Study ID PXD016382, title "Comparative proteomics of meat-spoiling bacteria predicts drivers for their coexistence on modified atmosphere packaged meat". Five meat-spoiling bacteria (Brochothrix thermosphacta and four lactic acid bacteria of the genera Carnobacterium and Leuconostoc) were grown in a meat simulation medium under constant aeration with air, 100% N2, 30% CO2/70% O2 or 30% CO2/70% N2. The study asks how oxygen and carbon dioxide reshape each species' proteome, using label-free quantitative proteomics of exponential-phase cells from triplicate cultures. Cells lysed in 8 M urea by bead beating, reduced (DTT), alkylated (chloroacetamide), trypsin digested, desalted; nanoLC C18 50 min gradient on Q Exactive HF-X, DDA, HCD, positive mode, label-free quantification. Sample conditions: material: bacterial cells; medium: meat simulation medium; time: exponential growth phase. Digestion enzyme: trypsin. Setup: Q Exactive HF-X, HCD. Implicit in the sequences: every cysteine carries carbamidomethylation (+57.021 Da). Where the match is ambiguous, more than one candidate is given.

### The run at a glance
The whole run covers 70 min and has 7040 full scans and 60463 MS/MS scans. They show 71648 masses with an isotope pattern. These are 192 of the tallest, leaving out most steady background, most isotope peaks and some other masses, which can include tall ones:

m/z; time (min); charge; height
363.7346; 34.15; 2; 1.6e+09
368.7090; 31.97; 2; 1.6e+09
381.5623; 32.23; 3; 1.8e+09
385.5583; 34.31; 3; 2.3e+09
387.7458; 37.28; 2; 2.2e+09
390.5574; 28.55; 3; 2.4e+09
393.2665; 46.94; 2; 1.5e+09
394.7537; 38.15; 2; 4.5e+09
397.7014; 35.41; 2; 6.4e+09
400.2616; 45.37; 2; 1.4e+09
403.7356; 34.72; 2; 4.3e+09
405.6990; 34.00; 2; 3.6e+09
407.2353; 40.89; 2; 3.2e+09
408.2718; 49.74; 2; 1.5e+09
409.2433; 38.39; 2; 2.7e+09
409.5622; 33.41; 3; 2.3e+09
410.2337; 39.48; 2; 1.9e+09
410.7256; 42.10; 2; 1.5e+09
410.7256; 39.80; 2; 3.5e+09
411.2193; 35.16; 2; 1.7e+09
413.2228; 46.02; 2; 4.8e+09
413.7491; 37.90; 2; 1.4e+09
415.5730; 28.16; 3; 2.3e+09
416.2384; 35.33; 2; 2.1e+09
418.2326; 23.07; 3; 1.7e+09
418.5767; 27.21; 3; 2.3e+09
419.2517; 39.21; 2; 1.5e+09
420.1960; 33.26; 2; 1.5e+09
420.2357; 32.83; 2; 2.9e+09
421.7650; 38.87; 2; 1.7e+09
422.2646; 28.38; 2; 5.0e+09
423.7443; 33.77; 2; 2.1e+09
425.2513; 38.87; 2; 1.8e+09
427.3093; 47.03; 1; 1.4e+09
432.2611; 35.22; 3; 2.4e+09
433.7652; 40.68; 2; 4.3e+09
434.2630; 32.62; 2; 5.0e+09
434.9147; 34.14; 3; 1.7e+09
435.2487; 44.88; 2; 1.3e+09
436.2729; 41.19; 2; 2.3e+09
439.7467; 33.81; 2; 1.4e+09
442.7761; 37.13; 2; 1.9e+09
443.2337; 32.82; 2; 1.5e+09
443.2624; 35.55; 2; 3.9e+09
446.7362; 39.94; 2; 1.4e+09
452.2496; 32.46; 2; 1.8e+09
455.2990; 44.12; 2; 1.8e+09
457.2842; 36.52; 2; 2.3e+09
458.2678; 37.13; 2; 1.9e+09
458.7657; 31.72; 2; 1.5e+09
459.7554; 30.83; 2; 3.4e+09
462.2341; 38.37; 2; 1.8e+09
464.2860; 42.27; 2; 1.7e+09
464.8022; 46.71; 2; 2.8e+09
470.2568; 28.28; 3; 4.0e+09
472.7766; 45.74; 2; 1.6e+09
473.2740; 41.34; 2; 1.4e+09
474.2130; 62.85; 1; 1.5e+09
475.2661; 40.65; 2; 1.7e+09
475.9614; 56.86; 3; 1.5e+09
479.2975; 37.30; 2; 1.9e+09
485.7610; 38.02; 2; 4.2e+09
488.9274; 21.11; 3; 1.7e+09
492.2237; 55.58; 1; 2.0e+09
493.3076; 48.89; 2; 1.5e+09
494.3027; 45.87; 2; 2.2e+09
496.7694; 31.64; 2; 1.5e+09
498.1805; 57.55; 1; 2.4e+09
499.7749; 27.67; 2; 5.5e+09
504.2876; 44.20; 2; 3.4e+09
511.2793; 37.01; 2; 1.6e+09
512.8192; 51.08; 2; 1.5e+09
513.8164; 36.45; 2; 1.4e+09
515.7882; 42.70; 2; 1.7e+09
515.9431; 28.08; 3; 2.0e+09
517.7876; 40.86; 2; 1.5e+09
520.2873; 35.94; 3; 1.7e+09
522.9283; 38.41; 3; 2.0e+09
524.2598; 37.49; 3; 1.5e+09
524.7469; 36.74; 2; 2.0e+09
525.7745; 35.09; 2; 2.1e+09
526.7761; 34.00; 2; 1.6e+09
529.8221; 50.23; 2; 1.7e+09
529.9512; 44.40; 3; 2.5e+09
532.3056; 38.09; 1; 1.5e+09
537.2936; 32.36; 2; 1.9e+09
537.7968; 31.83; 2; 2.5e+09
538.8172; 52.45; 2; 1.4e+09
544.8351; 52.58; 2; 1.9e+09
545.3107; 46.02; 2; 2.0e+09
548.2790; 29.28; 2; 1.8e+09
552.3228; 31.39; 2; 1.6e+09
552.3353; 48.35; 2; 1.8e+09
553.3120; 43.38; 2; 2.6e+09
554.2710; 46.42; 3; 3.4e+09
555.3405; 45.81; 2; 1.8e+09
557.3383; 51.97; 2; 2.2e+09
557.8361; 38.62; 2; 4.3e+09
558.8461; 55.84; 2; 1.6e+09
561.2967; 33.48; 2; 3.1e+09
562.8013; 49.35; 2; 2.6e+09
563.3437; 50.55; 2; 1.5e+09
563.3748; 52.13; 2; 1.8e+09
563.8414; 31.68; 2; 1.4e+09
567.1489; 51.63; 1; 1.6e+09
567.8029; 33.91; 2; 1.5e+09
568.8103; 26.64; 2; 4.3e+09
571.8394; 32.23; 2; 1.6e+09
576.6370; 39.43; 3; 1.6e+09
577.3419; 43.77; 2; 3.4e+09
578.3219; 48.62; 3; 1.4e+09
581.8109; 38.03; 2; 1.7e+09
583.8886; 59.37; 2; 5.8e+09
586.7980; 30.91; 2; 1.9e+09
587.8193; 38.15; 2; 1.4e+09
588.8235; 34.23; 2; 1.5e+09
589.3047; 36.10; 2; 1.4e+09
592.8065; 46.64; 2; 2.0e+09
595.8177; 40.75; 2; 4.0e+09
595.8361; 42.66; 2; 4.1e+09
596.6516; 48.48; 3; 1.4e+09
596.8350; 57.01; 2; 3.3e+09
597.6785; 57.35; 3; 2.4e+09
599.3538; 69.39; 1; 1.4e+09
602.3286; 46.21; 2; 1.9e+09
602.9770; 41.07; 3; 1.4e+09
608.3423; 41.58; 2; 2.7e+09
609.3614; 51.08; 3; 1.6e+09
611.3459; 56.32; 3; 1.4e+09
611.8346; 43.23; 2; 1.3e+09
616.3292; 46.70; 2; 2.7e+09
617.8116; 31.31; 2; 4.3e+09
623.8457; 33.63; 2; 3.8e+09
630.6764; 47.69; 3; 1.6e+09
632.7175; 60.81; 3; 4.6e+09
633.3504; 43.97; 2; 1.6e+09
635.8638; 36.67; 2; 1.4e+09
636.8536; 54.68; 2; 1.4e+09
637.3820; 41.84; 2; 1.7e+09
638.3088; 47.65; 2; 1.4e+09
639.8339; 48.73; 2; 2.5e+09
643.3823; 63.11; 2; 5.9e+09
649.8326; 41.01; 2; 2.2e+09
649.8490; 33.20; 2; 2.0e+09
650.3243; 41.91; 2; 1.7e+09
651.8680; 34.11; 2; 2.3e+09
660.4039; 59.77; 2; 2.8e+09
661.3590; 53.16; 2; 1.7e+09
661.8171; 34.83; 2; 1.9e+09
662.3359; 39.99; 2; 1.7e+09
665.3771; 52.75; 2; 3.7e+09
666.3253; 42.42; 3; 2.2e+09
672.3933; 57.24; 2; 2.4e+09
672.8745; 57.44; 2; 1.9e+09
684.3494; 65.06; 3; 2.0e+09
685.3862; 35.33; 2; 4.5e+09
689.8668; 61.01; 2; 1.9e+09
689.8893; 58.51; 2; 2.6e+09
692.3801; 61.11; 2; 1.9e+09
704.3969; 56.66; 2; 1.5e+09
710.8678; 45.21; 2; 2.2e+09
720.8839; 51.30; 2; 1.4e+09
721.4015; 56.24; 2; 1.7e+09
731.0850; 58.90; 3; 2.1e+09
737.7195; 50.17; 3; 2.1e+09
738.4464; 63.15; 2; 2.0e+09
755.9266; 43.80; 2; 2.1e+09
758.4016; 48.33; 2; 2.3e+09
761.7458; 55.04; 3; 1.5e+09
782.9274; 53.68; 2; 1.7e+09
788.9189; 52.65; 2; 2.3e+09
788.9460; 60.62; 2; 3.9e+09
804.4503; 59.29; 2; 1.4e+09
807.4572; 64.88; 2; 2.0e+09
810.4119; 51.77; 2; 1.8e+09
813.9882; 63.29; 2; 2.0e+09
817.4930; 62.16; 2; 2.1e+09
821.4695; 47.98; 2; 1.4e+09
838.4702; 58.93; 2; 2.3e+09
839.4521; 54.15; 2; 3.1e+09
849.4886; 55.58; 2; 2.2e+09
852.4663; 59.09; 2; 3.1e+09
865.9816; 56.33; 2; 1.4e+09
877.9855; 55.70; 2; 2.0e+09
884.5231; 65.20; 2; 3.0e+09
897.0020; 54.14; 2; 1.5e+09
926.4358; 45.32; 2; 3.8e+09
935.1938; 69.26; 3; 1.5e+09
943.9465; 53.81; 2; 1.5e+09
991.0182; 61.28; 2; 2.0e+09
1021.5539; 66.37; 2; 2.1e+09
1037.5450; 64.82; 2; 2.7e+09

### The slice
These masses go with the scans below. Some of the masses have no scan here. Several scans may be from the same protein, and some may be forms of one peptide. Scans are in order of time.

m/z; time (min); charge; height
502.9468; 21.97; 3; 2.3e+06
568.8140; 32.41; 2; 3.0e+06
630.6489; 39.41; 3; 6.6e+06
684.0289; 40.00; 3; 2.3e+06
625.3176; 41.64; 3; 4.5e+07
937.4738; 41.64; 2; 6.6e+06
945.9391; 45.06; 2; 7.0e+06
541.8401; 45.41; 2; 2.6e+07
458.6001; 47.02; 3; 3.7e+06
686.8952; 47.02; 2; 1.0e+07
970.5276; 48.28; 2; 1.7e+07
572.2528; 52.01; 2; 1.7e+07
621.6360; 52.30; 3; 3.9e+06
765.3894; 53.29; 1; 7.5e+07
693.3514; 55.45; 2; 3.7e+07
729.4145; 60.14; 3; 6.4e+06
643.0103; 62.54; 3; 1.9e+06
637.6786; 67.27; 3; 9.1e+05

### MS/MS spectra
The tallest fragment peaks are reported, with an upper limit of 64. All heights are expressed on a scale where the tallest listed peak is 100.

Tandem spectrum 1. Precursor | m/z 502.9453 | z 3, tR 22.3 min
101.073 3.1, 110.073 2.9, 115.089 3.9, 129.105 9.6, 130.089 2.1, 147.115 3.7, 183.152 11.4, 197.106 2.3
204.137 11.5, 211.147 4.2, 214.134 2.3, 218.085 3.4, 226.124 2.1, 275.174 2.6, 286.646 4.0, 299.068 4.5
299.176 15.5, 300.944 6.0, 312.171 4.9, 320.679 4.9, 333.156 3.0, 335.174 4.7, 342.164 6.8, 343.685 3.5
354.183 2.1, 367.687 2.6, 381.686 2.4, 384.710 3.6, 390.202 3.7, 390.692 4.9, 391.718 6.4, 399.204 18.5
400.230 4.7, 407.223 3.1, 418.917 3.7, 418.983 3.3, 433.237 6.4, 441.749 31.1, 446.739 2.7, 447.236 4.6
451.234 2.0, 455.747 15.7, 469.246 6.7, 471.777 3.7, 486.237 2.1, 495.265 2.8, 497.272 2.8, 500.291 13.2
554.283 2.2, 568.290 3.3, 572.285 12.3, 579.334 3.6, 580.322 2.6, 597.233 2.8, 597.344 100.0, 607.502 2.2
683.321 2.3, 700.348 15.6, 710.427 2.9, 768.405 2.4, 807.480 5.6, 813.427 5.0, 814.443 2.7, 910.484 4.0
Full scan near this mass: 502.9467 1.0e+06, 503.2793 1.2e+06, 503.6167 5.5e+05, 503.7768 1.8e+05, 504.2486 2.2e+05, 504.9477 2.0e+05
Fragment ions:
147.115	y1
275.174	y2
500.291	y4
597.344	y5
299.176	y5++
710.427	y6
807.480	y7
214.134	b2
572.285	b5
286.646	b5++
700.348	b6
399.204	b7++
910.484	b8
455.747	b8++
129.105	y1-H2O
130.089	y1-NH3
580.322	y5-NH3
197.106	b2-NH3
554.283	b5-H2O
683.321	b6-NH3
342.164	b6-NH3++
390.202	b7-H2O++
390.692	b7-NH3++
446.739	b8-H2O++
447.236	b8-NH3++
495.265	b9-H2O++
497.272	precursor-NH3+++
183.152	PL-CO internal
211.147	PL internal
226.124	QP internal
354.183	PQQ internal
451.234	PPQQ internal
101.073	imm(Q)
Candidates, best first:
1. GRKDDQPLPPQQK	99%

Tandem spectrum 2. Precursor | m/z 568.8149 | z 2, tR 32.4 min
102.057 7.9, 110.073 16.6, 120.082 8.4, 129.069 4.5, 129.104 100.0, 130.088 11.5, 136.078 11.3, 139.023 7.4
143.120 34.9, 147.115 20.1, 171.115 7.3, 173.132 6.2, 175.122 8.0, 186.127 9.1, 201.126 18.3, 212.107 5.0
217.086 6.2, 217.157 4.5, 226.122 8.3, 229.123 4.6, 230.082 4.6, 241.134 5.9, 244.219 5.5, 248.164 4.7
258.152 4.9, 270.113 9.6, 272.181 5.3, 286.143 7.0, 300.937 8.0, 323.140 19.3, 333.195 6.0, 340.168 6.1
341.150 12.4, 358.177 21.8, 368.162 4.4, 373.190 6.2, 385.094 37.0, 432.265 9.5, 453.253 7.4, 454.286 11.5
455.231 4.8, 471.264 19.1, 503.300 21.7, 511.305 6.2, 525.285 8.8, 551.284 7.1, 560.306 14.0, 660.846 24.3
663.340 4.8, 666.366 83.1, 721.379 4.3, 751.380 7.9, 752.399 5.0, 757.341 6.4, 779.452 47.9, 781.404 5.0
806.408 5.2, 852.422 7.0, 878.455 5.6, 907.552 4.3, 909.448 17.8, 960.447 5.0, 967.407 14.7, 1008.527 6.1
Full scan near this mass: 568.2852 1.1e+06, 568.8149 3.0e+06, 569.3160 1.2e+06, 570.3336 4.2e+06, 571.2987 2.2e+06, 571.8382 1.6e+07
Fragment ions:
175.122	y1
333.195	y3
432.265	y4
503.300	y5
666.366	y6
779.452	y7
907.552	y8
454.286	y8++
511.305	y9++
230.082	b2
358.177	b3
471.264	b4
340.168	b3-H2O
341.150	b3-NH3
453.253	b4-H2O
560.306	precursor-NH3++
136.078	imm(Y)
Candidates, best first:
1. DNKIYAVASR	99%

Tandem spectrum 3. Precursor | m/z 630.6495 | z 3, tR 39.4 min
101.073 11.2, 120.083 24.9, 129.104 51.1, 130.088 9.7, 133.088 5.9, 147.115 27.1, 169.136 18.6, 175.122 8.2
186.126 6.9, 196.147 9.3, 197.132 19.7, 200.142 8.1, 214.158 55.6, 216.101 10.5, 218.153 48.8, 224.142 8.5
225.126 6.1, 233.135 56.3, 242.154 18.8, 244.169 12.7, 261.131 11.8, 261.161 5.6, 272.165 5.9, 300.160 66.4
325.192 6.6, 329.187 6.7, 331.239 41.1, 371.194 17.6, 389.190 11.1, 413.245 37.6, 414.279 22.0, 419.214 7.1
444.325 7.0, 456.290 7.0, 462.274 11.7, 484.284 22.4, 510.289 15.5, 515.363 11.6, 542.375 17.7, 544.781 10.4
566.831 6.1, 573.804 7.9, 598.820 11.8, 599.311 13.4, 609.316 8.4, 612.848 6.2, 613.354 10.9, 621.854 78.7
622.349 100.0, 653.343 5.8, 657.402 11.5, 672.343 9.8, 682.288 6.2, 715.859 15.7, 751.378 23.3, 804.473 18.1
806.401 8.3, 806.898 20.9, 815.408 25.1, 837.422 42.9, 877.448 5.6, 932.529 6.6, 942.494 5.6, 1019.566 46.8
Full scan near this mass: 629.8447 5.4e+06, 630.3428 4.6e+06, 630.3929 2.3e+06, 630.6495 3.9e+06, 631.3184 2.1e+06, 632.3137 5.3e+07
Fragment ions:
175.122	y1
462.274	y4
837.422	y7
419.214	y7++
672.343	y12++
715.859	y13++
751.378	y14++
815.408	y15++
261.131	b2
389.190	b3
806.401	y15-H2O++
806.898	y15-NH3++
197.132	b2-CH4SO
325.192	b3-CH4SO
233.135	a2
609.316	precursor-CH4SO+++
101.073	imm(Q)
120.083	imm(F)
Candidates, best first:
1. M[Oxidation]IQASFGSSKPYDVTSR	90%

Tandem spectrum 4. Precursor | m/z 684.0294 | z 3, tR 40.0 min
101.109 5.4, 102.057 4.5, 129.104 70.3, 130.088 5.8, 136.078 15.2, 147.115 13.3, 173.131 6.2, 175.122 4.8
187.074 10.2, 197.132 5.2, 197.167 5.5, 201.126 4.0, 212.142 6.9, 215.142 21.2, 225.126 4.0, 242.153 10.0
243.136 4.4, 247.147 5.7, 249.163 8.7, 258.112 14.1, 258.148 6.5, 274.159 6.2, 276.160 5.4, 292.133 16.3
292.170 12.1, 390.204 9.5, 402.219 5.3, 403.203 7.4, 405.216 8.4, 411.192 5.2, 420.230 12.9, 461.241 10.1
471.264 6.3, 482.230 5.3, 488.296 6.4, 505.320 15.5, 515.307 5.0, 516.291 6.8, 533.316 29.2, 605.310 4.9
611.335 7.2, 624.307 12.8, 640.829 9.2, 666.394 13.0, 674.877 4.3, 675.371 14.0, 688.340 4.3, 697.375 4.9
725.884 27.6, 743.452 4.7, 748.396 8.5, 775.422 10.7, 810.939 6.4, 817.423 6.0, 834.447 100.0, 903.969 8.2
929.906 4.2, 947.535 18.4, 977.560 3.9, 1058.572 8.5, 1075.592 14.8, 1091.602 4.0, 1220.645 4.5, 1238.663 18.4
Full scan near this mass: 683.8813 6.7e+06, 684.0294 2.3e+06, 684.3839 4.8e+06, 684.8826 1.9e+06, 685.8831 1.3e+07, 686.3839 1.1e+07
Fragment ions:
175.122	y1
611.335	y5
748.396	y6
605.310	y11++
640.829	y12++
697.375	y13++
725.884	y14++
775.422	y15++
810.939	y16++
903.969	y18++
243.136	b2
225.126	b2-H2O
411.192	b4-H2O
482.230	b5-H2O
102.057	a1
215.142	a2
Candidates, best first:
1. EIGEAVGLASSSTVHGHLER as its M+1 isotope	99%

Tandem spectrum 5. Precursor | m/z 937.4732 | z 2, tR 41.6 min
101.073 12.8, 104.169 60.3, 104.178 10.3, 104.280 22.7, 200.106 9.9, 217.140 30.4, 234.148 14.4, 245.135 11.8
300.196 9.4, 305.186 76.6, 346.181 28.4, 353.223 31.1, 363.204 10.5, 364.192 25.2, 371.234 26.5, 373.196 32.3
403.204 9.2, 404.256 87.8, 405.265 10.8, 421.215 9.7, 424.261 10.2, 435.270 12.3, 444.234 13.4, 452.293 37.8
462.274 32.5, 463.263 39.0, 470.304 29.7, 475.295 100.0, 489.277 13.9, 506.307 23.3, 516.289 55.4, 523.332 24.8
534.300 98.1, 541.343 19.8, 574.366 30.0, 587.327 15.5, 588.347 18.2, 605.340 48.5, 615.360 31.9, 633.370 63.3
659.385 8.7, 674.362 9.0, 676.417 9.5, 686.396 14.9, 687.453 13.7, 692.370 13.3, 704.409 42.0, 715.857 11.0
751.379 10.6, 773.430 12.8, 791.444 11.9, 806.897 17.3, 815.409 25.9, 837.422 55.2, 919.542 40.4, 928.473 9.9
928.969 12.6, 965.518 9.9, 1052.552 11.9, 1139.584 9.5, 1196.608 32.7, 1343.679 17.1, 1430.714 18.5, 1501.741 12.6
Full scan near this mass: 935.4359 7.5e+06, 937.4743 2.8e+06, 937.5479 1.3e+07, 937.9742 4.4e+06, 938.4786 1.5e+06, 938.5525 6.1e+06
Against scan 3, this peptide measures about 15.99 Da lighter. Shared peaks include that scan's y4, y7, y13++, y14++ and y15++. Moved by the same mass: scan 3's b2 to 245.135, b3 to 373.196.
Fragment ions:
363.204	y3
462.274	y4
837.422	y7
965.518	y8
1052.552	y9
1139.584	y10
1196.608	y11
1343.679	y12
1430.714	y13
715.857	y13++
1501.741	y14
751.379	y14++
815.409	y15++
245.135	b2
373.196	b3
444.234	b4
806.897	b15++
346.181	y3-NH3
217.140	a2
928.473	precursor-H2O++
101.073	imm(Q)
928.969	precursor-H2O++ iso1
Candidates, best first:
1. MIQASFGSSKPYDVTSR	99%

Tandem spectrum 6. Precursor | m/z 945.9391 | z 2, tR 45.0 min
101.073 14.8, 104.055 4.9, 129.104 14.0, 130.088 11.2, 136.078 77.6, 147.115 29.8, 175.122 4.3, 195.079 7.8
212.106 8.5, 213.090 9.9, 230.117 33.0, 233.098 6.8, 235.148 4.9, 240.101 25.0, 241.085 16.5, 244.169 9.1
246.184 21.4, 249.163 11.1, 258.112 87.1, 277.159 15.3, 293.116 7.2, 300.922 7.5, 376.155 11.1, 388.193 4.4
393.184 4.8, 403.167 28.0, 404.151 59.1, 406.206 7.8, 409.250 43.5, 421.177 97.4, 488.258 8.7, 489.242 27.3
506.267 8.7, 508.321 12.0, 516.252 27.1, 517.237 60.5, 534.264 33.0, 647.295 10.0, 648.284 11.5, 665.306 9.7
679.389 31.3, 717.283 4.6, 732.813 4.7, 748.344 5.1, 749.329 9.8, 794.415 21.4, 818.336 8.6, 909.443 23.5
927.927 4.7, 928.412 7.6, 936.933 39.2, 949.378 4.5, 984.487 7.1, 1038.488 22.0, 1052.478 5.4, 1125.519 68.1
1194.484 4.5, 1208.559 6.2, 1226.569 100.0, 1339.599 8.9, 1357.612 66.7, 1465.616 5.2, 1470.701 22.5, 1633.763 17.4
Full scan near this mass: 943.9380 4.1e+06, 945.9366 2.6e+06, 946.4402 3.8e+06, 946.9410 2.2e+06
Fragment ions:
147.115	y1
246.184	y2
409.250	y3
508.321	y4
679.389	y6
794.415	y7
909.443	y8
1038.488	y9
1125.519	y10
1226.569	y11
1357.612	y12
1470.701	y13
1633.763	y14
258.112	b2
421.177	b3
534.264	b4
665.306	b5
129.104	y1-H2O
130.088	y1-NH3
1208.559	y11-H2O
1339.599	y12-H2O
240.101	b2-H2O
241.085	b2-NH3
403.167	b3-H2O
404.151	b3-NH3
516.252	b4-H2O
517.237	b4-NH3
647.295	b5-H2O
648.284	b5-NH3
748.344	b6-H2O
749.329	b6-NH3
1194.484	b10-H2O
101.073	a1
230.117	a2
393.184	a3
506.267	a4
936.933	precursor-H2O++
233.098	MT internal
249.163	YL-CO internal
277.159	YL internal
293.116	EY internal
388.193	EYL-H2O internal
406.206	EYL internal
104.055	imm(M)
136.078	imm(Y)
Candidates, best first:
1. QEYLMTSEDDGNVYVK	99%

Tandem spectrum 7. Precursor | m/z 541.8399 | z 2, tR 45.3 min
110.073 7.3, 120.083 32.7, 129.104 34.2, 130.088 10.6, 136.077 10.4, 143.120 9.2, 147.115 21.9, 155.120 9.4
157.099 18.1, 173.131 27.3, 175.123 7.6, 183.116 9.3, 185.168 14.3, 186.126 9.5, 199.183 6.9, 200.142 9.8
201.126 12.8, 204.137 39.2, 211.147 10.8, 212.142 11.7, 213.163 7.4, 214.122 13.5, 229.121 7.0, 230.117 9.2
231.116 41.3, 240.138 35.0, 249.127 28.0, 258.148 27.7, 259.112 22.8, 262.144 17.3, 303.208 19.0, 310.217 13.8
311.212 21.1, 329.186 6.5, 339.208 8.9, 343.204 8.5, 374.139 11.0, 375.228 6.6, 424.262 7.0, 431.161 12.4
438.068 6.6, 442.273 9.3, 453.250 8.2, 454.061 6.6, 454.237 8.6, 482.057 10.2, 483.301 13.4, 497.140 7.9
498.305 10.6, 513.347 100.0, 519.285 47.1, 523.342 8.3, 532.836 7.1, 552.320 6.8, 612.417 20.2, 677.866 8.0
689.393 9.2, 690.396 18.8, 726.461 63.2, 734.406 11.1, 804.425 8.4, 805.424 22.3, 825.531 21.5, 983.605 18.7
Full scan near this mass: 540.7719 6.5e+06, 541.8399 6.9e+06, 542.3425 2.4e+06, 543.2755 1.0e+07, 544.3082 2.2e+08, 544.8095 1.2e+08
Fragment ions:
147.115	y1
204.137	y2
303.208	y3
513.347	y5
612.417	y6
726.461	y7
825.531	y8
983.605	y10
157.099	b2
258.148	b3
130.088	y1-NH3
186.126	y2-H2O
483.301	y10-H2O++
240.138	b3-H2O
339.208	b4-H2O
453.250	b5-H2O
454.237	b5-NH3
552.320	b6-H2O
129.104	a2
532.836	precursor-H2O++
173.131	TV-CO internal
183.116	TV-H2O internal
185.168	LV-CO internal
201.126	TV internal
211.147	PL internal
213.163	LV internal
214.122	VN internal
310.217	VPL internal
424.262	NVPL internal
Candidates, best first:
1. VGTVNVPLVGK	99%
Another precursor seems to contribute: EFDGIGSLDK/2 at m/z 540.77, with y2 262.144, y3 375.228, y5 519.285, y7 689.393, y8 804.425

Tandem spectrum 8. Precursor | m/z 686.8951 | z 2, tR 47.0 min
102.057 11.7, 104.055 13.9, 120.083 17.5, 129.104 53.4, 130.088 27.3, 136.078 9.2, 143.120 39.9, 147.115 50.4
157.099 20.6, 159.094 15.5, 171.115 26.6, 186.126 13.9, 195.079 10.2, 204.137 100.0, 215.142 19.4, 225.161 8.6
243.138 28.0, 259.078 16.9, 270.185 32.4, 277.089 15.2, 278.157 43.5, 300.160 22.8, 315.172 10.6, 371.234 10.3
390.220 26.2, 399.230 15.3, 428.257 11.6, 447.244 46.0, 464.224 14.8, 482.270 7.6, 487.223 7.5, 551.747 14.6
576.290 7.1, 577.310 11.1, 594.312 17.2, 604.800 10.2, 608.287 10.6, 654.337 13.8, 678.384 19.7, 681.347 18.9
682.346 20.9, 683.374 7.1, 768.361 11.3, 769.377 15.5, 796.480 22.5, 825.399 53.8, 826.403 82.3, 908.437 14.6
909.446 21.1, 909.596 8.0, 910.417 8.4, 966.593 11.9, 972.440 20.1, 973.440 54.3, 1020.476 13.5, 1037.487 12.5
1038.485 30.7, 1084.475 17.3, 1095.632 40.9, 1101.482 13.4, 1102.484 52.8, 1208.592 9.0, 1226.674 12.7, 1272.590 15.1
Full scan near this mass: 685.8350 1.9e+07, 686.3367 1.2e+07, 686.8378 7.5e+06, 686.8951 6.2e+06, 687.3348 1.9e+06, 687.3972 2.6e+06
Fragment ions:
147.115	y1
278.157	y2
464.224	y4
577.310	y5
796.480	b7
966.593	b9
1095.632	b10
1226.674	b11
129.104	y1-H2O
130.088	y1-NH3
678.384	precursor-NH3++
300.160	EGI internal
102.057	imm(E)
104.055	imm(M)
Candidates, best first:
1. RLINEGILGEMK	90%
Another precursor seems to contribute: VGIEM[Oxidation]GSSFGWGK/2 at m/z 685.84, with b2 157.099, y2 204.137, b3 270.185, y3 390.220, b4 399.230, y4 447.244, y5 594.312, y6 681.347, y8 825.399, y9 972.440, y10 1101.482

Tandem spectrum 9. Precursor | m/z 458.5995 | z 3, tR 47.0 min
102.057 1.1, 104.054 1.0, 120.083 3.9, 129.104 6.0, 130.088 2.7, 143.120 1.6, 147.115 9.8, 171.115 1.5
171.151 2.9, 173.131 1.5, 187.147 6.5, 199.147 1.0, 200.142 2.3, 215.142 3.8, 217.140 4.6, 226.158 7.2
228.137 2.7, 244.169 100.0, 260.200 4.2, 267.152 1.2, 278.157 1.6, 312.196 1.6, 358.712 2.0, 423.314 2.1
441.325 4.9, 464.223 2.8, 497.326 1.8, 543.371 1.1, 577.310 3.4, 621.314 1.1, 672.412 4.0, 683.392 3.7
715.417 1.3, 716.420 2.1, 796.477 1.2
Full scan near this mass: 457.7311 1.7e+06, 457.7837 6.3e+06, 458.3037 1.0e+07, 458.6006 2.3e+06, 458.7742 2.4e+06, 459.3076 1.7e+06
Fragment ions:
147.115	y1
278.157	y2
464.223	y4
577.310	y5
497.326	b4
683.392	b6
796.477	b7
129.104	y1-H2O
130.088	y1-NH3
102.057	imm(E)
104.054	imm(M)
Candidates, best first:
1. RLINEGILGEMK as its M+1 isotope	90%

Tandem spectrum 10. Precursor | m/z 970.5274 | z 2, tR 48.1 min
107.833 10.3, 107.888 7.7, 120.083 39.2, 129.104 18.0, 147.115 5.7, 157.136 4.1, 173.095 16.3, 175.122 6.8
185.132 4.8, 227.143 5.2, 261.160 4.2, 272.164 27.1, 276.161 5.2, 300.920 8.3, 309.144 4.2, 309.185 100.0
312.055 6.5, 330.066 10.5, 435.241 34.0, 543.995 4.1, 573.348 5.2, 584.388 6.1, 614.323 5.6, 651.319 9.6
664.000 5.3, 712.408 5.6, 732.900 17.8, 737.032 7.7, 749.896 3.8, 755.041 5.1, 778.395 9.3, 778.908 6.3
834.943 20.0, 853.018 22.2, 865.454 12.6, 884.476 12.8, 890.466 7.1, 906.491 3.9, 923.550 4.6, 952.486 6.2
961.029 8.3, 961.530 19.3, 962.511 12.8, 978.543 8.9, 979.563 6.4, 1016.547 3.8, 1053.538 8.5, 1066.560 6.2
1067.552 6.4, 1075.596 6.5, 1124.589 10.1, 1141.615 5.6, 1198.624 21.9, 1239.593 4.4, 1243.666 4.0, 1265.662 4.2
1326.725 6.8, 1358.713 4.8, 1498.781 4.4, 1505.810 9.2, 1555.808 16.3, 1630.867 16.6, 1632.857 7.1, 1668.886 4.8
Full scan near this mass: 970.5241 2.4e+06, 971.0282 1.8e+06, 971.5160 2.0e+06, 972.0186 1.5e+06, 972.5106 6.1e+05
Fragment ions:
175.122	y1
435.241	y3
651.319	y5
865.454	y7
978.543	y8
1141.615	y9
1198.624	y10
1326.725	y11
1498.781	y13
749.896	y13++
1555.808	y14
778.395	y14++
1668.886	y15
884.476	y16++
173.095	b2
272.164	b3
614.323	b7
962.511	b10
1075.596	b11
1505.810	b15
834.943	b16++
1124.589	y9-NH3
961.530	precursor-H2O++
Candidates, best first:
1. TAVLGGDKGYITITDYPR	99%

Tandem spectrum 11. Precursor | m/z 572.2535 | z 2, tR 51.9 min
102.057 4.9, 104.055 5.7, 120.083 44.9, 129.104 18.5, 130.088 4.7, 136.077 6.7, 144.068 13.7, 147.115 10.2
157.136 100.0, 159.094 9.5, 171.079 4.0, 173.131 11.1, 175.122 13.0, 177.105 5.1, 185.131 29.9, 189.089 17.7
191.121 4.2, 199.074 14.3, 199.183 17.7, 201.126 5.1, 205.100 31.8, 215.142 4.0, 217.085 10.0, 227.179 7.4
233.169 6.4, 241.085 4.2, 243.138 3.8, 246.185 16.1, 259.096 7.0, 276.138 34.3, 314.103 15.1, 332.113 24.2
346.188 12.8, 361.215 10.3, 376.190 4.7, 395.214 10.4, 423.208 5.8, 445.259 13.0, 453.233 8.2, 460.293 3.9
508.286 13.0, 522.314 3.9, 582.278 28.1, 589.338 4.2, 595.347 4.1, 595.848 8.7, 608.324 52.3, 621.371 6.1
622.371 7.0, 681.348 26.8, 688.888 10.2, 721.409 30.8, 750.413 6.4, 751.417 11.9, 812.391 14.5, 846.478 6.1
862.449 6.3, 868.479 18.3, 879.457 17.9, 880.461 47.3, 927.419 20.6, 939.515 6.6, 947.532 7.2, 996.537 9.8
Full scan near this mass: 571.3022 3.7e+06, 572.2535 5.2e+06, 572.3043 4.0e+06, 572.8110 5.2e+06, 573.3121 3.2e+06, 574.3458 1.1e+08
Fragment ions:
175.122	y1
453.233	y3
582.278	y4
681.348	y5
812.391	y6
927.419	y7
217.085	b2
332.113	b3
199.074	b2-H2O
314.103	b3-H2O
189.089	a2
102.057	imm(E)
104.055	imm(M)
120.083	imm(F)
Candidates, best first:
1. DTDMVEMFR	99%

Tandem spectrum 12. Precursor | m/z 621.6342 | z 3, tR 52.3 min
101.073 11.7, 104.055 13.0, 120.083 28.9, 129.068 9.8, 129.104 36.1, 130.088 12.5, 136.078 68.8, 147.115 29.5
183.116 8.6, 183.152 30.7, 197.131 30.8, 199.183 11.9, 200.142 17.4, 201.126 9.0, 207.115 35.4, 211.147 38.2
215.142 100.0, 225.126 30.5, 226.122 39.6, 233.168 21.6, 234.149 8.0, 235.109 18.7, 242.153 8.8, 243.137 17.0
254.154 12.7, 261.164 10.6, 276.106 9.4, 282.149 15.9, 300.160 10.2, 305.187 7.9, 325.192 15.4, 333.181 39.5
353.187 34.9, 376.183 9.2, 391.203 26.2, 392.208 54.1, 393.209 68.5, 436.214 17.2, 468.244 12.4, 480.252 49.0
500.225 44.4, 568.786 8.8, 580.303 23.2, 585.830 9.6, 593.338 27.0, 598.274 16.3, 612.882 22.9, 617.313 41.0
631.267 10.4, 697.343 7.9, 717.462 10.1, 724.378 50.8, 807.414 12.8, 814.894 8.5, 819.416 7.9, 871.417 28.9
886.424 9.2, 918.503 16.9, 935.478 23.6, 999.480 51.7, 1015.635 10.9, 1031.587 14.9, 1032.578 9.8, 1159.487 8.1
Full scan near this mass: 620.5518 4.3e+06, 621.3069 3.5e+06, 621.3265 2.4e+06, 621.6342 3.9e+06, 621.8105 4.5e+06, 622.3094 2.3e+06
Fragment ions:
598.274	y4
697.343	y5
1159.487	y9
814.894	y13++
235.109	b2
207.115	a2
104.055	imm(M)
120.083	imm(F)
136.078	imm(Y)
Candidates, best first:
1. YALDIKDTDMVEM[Oxidation]FR	90%

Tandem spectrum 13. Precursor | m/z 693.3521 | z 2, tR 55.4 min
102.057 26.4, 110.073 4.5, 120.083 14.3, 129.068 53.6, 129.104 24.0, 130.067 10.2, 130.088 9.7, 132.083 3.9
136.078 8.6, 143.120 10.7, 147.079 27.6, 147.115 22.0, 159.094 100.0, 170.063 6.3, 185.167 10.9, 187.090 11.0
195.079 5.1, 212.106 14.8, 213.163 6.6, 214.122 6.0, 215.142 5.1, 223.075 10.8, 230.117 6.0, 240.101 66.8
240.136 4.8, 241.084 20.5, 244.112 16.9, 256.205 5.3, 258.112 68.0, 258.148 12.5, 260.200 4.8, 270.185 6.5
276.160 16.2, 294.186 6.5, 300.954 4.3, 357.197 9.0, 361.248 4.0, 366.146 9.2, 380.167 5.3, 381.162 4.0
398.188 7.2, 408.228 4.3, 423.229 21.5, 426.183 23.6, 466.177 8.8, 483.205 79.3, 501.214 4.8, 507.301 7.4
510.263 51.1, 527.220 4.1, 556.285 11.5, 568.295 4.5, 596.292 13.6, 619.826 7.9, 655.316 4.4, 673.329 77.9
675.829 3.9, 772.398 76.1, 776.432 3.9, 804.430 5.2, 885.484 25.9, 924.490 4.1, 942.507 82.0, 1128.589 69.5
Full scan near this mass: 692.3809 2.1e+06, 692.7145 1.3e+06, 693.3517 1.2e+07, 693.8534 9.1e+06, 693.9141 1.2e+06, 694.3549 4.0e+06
Fragment ions:
147.115	y1
276.160	y2
423.229	y3
510.263	y4
673.329	y5
772.398	y6
885.484	y7
942.507	y8
1128.589	y9
258.112	b2
501.214	b4
129.104	y1-H2O
130.088	y1-NH3
258.148	y2-H2O
655.316	y5-H2O
924.490	y8-H2O
556.285	y9-NH3++
619.826	y10-H2O++
240.101	b2-H2O
241.084	b2-NH3
426.183	b3-H2O
483.205	b4-H2O
596.292	b5-H2O
102.057	a1
230.117	a2
185.167	LV-CO internal
213.163	LV internal
244.112	WG internal
270.185	GLV internal
357.197	WGL internal
527.220	YSFE internal
120.083	imm(F)
136.078	imm(Y)
159.094	imm(W)
Candidates, best first:
1. EQWGLVYSFEK	99%

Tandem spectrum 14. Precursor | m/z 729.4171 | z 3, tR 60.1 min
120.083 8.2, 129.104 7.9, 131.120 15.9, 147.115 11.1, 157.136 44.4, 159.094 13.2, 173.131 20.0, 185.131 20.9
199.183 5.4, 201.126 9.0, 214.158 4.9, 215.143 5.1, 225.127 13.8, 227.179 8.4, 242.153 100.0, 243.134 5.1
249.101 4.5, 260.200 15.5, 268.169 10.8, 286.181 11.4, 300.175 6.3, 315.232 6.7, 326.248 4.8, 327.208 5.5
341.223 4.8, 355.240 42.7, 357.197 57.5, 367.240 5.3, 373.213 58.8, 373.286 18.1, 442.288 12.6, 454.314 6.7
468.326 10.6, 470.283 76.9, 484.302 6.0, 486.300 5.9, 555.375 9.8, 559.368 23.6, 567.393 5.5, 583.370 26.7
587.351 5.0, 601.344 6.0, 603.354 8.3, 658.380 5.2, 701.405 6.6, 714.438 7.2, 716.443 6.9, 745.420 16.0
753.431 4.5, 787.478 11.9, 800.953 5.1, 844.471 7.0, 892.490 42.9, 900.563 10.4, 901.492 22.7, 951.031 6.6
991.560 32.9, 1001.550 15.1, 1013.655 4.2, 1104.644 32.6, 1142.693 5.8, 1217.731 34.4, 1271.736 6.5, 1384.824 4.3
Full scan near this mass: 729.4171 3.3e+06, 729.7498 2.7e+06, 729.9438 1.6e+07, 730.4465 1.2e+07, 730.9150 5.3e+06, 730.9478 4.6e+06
Fragment ions:
147.115	y1
603.354	y5
716.443	y6
787.478	y7
900.563	y8
1013.655	y9
1142.693	y10
1271.736	y11
1384.824	y12
800.953	y14++
844.471	y15++
901.492	y16++
951.031	y17++
1001.550	y18++
185.131	b2
286.181	b3
129.104	y1-H2O
892.490	y16-H2O++
268.169	b3-H2O
367.240	b4-H2O
157.136	a2
Candidates, best first:
1. AITVNSSELEEIIALAQEKK	90%
Another precursor seems to contribute: LQILVFSATIPEK/2 at m/z 729.95, with b2 242.153, b3 355.240, y3 373.213, b4 468.326, y4 486.300, b5 567.393, y5 587.351, y7 745.420, y9 991.560, y10 1104.644, y11 1217.731

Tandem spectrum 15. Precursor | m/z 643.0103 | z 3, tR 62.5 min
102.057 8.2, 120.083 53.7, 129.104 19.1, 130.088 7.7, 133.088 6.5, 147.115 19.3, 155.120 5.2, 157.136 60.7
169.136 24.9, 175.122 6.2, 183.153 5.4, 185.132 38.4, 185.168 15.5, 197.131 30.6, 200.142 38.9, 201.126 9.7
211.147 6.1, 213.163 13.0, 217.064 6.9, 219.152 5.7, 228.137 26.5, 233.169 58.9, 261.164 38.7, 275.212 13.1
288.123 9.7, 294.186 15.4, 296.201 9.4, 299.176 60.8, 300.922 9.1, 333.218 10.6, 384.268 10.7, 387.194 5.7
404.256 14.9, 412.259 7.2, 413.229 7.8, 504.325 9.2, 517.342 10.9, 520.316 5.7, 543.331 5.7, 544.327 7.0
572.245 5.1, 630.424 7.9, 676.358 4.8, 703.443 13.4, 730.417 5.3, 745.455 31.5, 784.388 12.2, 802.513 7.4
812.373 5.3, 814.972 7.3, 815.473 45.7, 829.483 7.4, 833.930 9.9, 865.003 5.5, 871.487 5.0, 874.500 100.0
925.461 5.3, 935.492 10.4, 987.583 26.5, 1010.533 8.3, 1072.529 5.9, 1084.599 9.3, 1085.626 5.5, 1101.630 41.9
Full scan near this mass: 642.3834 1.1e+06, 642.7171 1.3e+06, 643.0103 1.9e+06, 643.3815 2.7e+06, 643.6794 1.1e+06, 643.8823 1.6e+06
Fragment ions:
147.115	y1
294.186	y2
504.325	y4
935.492	y7
676.358	y11++
784.388	y13++
833.930	y14++
261.164	b2
129.104	y1-H2O
130.088	y1-NH3
1085.626	y9-CH4SO
233.169	a2
288.123	SEA internal
387.194	VSEA internal
102.057	imm(E)
120.083	imm(F)
Candidates, best first:
1. LFVSEAMTIFHM[Oxidation]PLFK	85%
Another precursor seems to contribute: ALNIEDIIASVK/2 at m/z 643.38, with b2 185.132, b3 299.176, y3 333.218, y4 404.256, b4 412.259, y5 517.342, y6 630.424, y7 745.455, y8 874.500, y9 987.583, y10 1101.630

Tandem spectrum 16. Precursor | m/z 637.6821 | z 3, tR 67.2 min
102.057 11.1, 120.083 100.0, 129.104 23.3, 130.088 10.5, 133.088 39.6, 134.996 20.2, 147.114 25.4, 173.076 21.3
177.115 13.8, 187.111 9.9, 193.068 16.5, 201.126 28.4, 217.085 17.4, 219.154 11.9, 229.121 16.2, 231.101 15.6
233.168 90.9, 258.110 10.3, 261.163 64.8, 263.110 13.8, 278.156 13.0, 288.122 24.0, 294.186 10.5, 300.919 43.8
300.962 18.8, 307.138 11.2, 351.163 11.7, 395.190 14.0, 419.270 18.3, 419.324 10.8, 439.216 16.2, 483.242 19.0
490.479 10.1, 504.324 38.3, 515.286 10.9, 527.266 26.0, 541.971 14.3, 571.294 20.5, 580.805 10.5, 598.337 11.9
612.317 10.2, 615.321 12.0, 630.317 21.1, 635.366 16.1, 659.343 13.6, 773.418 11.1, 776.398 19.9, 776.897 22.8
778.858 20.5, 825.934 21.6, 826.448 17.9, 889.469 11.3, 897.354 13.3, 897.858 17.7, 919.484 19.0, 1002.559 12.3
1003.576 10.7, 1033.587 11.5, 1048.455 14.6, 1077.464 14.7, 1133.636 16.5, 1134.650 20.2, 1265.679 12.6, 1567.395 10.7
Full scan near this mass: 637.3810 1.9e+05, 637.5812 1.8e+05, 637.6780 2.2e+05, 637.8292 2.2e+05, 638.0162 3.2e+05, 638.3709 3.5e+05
Against scan 15, this peptide measures about 15.98 Da lighter. The peaks in common include that scan's b2, y1, y2 and y4. Moved by the same mass, divided by the ion's charge: that scan's y13++ to 776.398, y14++ to 825.934.
Fragment ions:
147.114	y1
294.186	y2
504.324	y4
635.366	y5
1133.636	y9
776.398	y13++
825.934	y14++
261.163	b2
129.104	y1-H2O
130.088	y1-NH3
233.168	a2
288.122	SEA internal
102.057	imm(E)
120.083	imm(F)
776.897	y13++ iso1
Candidates, best first:
1. LFVSEAMTIFHMPLFK	90%

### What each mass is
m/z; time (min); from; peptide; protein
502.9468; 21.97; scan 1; GRKDDQPLPPQQK; DUF1456 domain-containing protein (A0A1D2LB35)
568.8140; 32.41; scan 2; DNKIYAVASR; Putative oxidoreductase, NAD-binding domain protein (A0A2X0S8Z2)
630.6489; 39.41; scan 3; M[Oxidation]IQASFGSSKPYDVTSR; Putative oxidoreductase, NAD-binding domain protein (A0A2X0S8Z2)
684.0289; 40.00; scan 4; EIGEAVGLASSSTVHGHLER as its M+1 isotope; lexA
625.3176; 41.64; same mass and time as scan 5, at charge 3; MIQASFGSSKPYDVTSR; Putative oxidoreductase, NAD-binding domain protein (A0A2X0S8Z2)
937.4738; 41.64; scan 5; MIQASFGSSKPYDVTSR; Putative oxidoreductase, NAD-binding domain protein (A0A2X0S8Z2)
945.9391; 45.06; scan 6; QEYLMTSEDDGNVYVK; DUF1456 domain-containing protein (A0A1D2LB35)
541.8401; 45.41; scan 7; VGTVNVPLVGK; lexA
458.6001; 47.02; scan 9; RLINEGILGEMK as its M+1 isotope; Putative oxidoreductase, NAD-binding domain protein (A0A2X0S8Z2)
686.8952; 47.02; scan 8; RLINEGILGEMK; Putative oxidoreductase, NAD-binding domain protein (A0A2X0S8Z2)
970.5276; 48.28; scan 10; TAVLGGDKGYITITDYPR; Putative oxidoreductase, NAD-binding domain protein (A0A2X0S8Z2)
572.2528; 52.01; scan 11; DTDMVEMFR; DUF1456 domain-containing protein (A0A1D2LB35)
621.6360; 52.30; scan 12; YALDIKDTDMVEM[Oxidation]FR; DUF1456 domain-containing protein (A0A1D2LB35)
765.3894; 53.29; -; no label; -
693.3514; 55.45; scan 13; EQWGLVYSFEK; Putative oxidoreductase, NAD-binding domain protein (A0A2X0S8Z2)
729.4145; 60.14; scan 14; AITVNSSELEEIIALAQEKK; Putative oxidoreductase, NAD-binding domain protein (A0A2X0S8Z2)
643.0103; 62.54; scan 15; LFVSEAMTIFHM[Oxidation]PLFK; Putative oxidoreductase, NAD-binding domain protein (A0A2X0S8Z2)
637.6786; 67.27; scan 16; LFVSEAMTIFHMPLFK; Putative oxidoreductase, NAD-binding domain protein (A0A2X0S8Z2)

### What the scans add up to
- Scans 1, 6, 11 and 12: 4 peptides of DUF1456 domain-containing protein (BTBSAS_50117, A0A1D2LB35). These scans cover residues 12-26, 44-59 and 79-91 of its 166 residues.
- Scans 2, 3, 5, 8, 9, 10, 13, 14, 15 and 16: 7 peptides of Putative oxidoreductase, NAD-binding domain protein (BTBSAS_40125, A0A2X0S8Z2). These scans cover residues 34-43, 104-139, 143-171, 244-261 and 320-330 of its 331 residues.
- Scans 4 and 7: 2 peptides of LexA repressor (lexA, A0A1D2L8G1). These scans cover residues 30-49 and 75-85 of its 201 residues.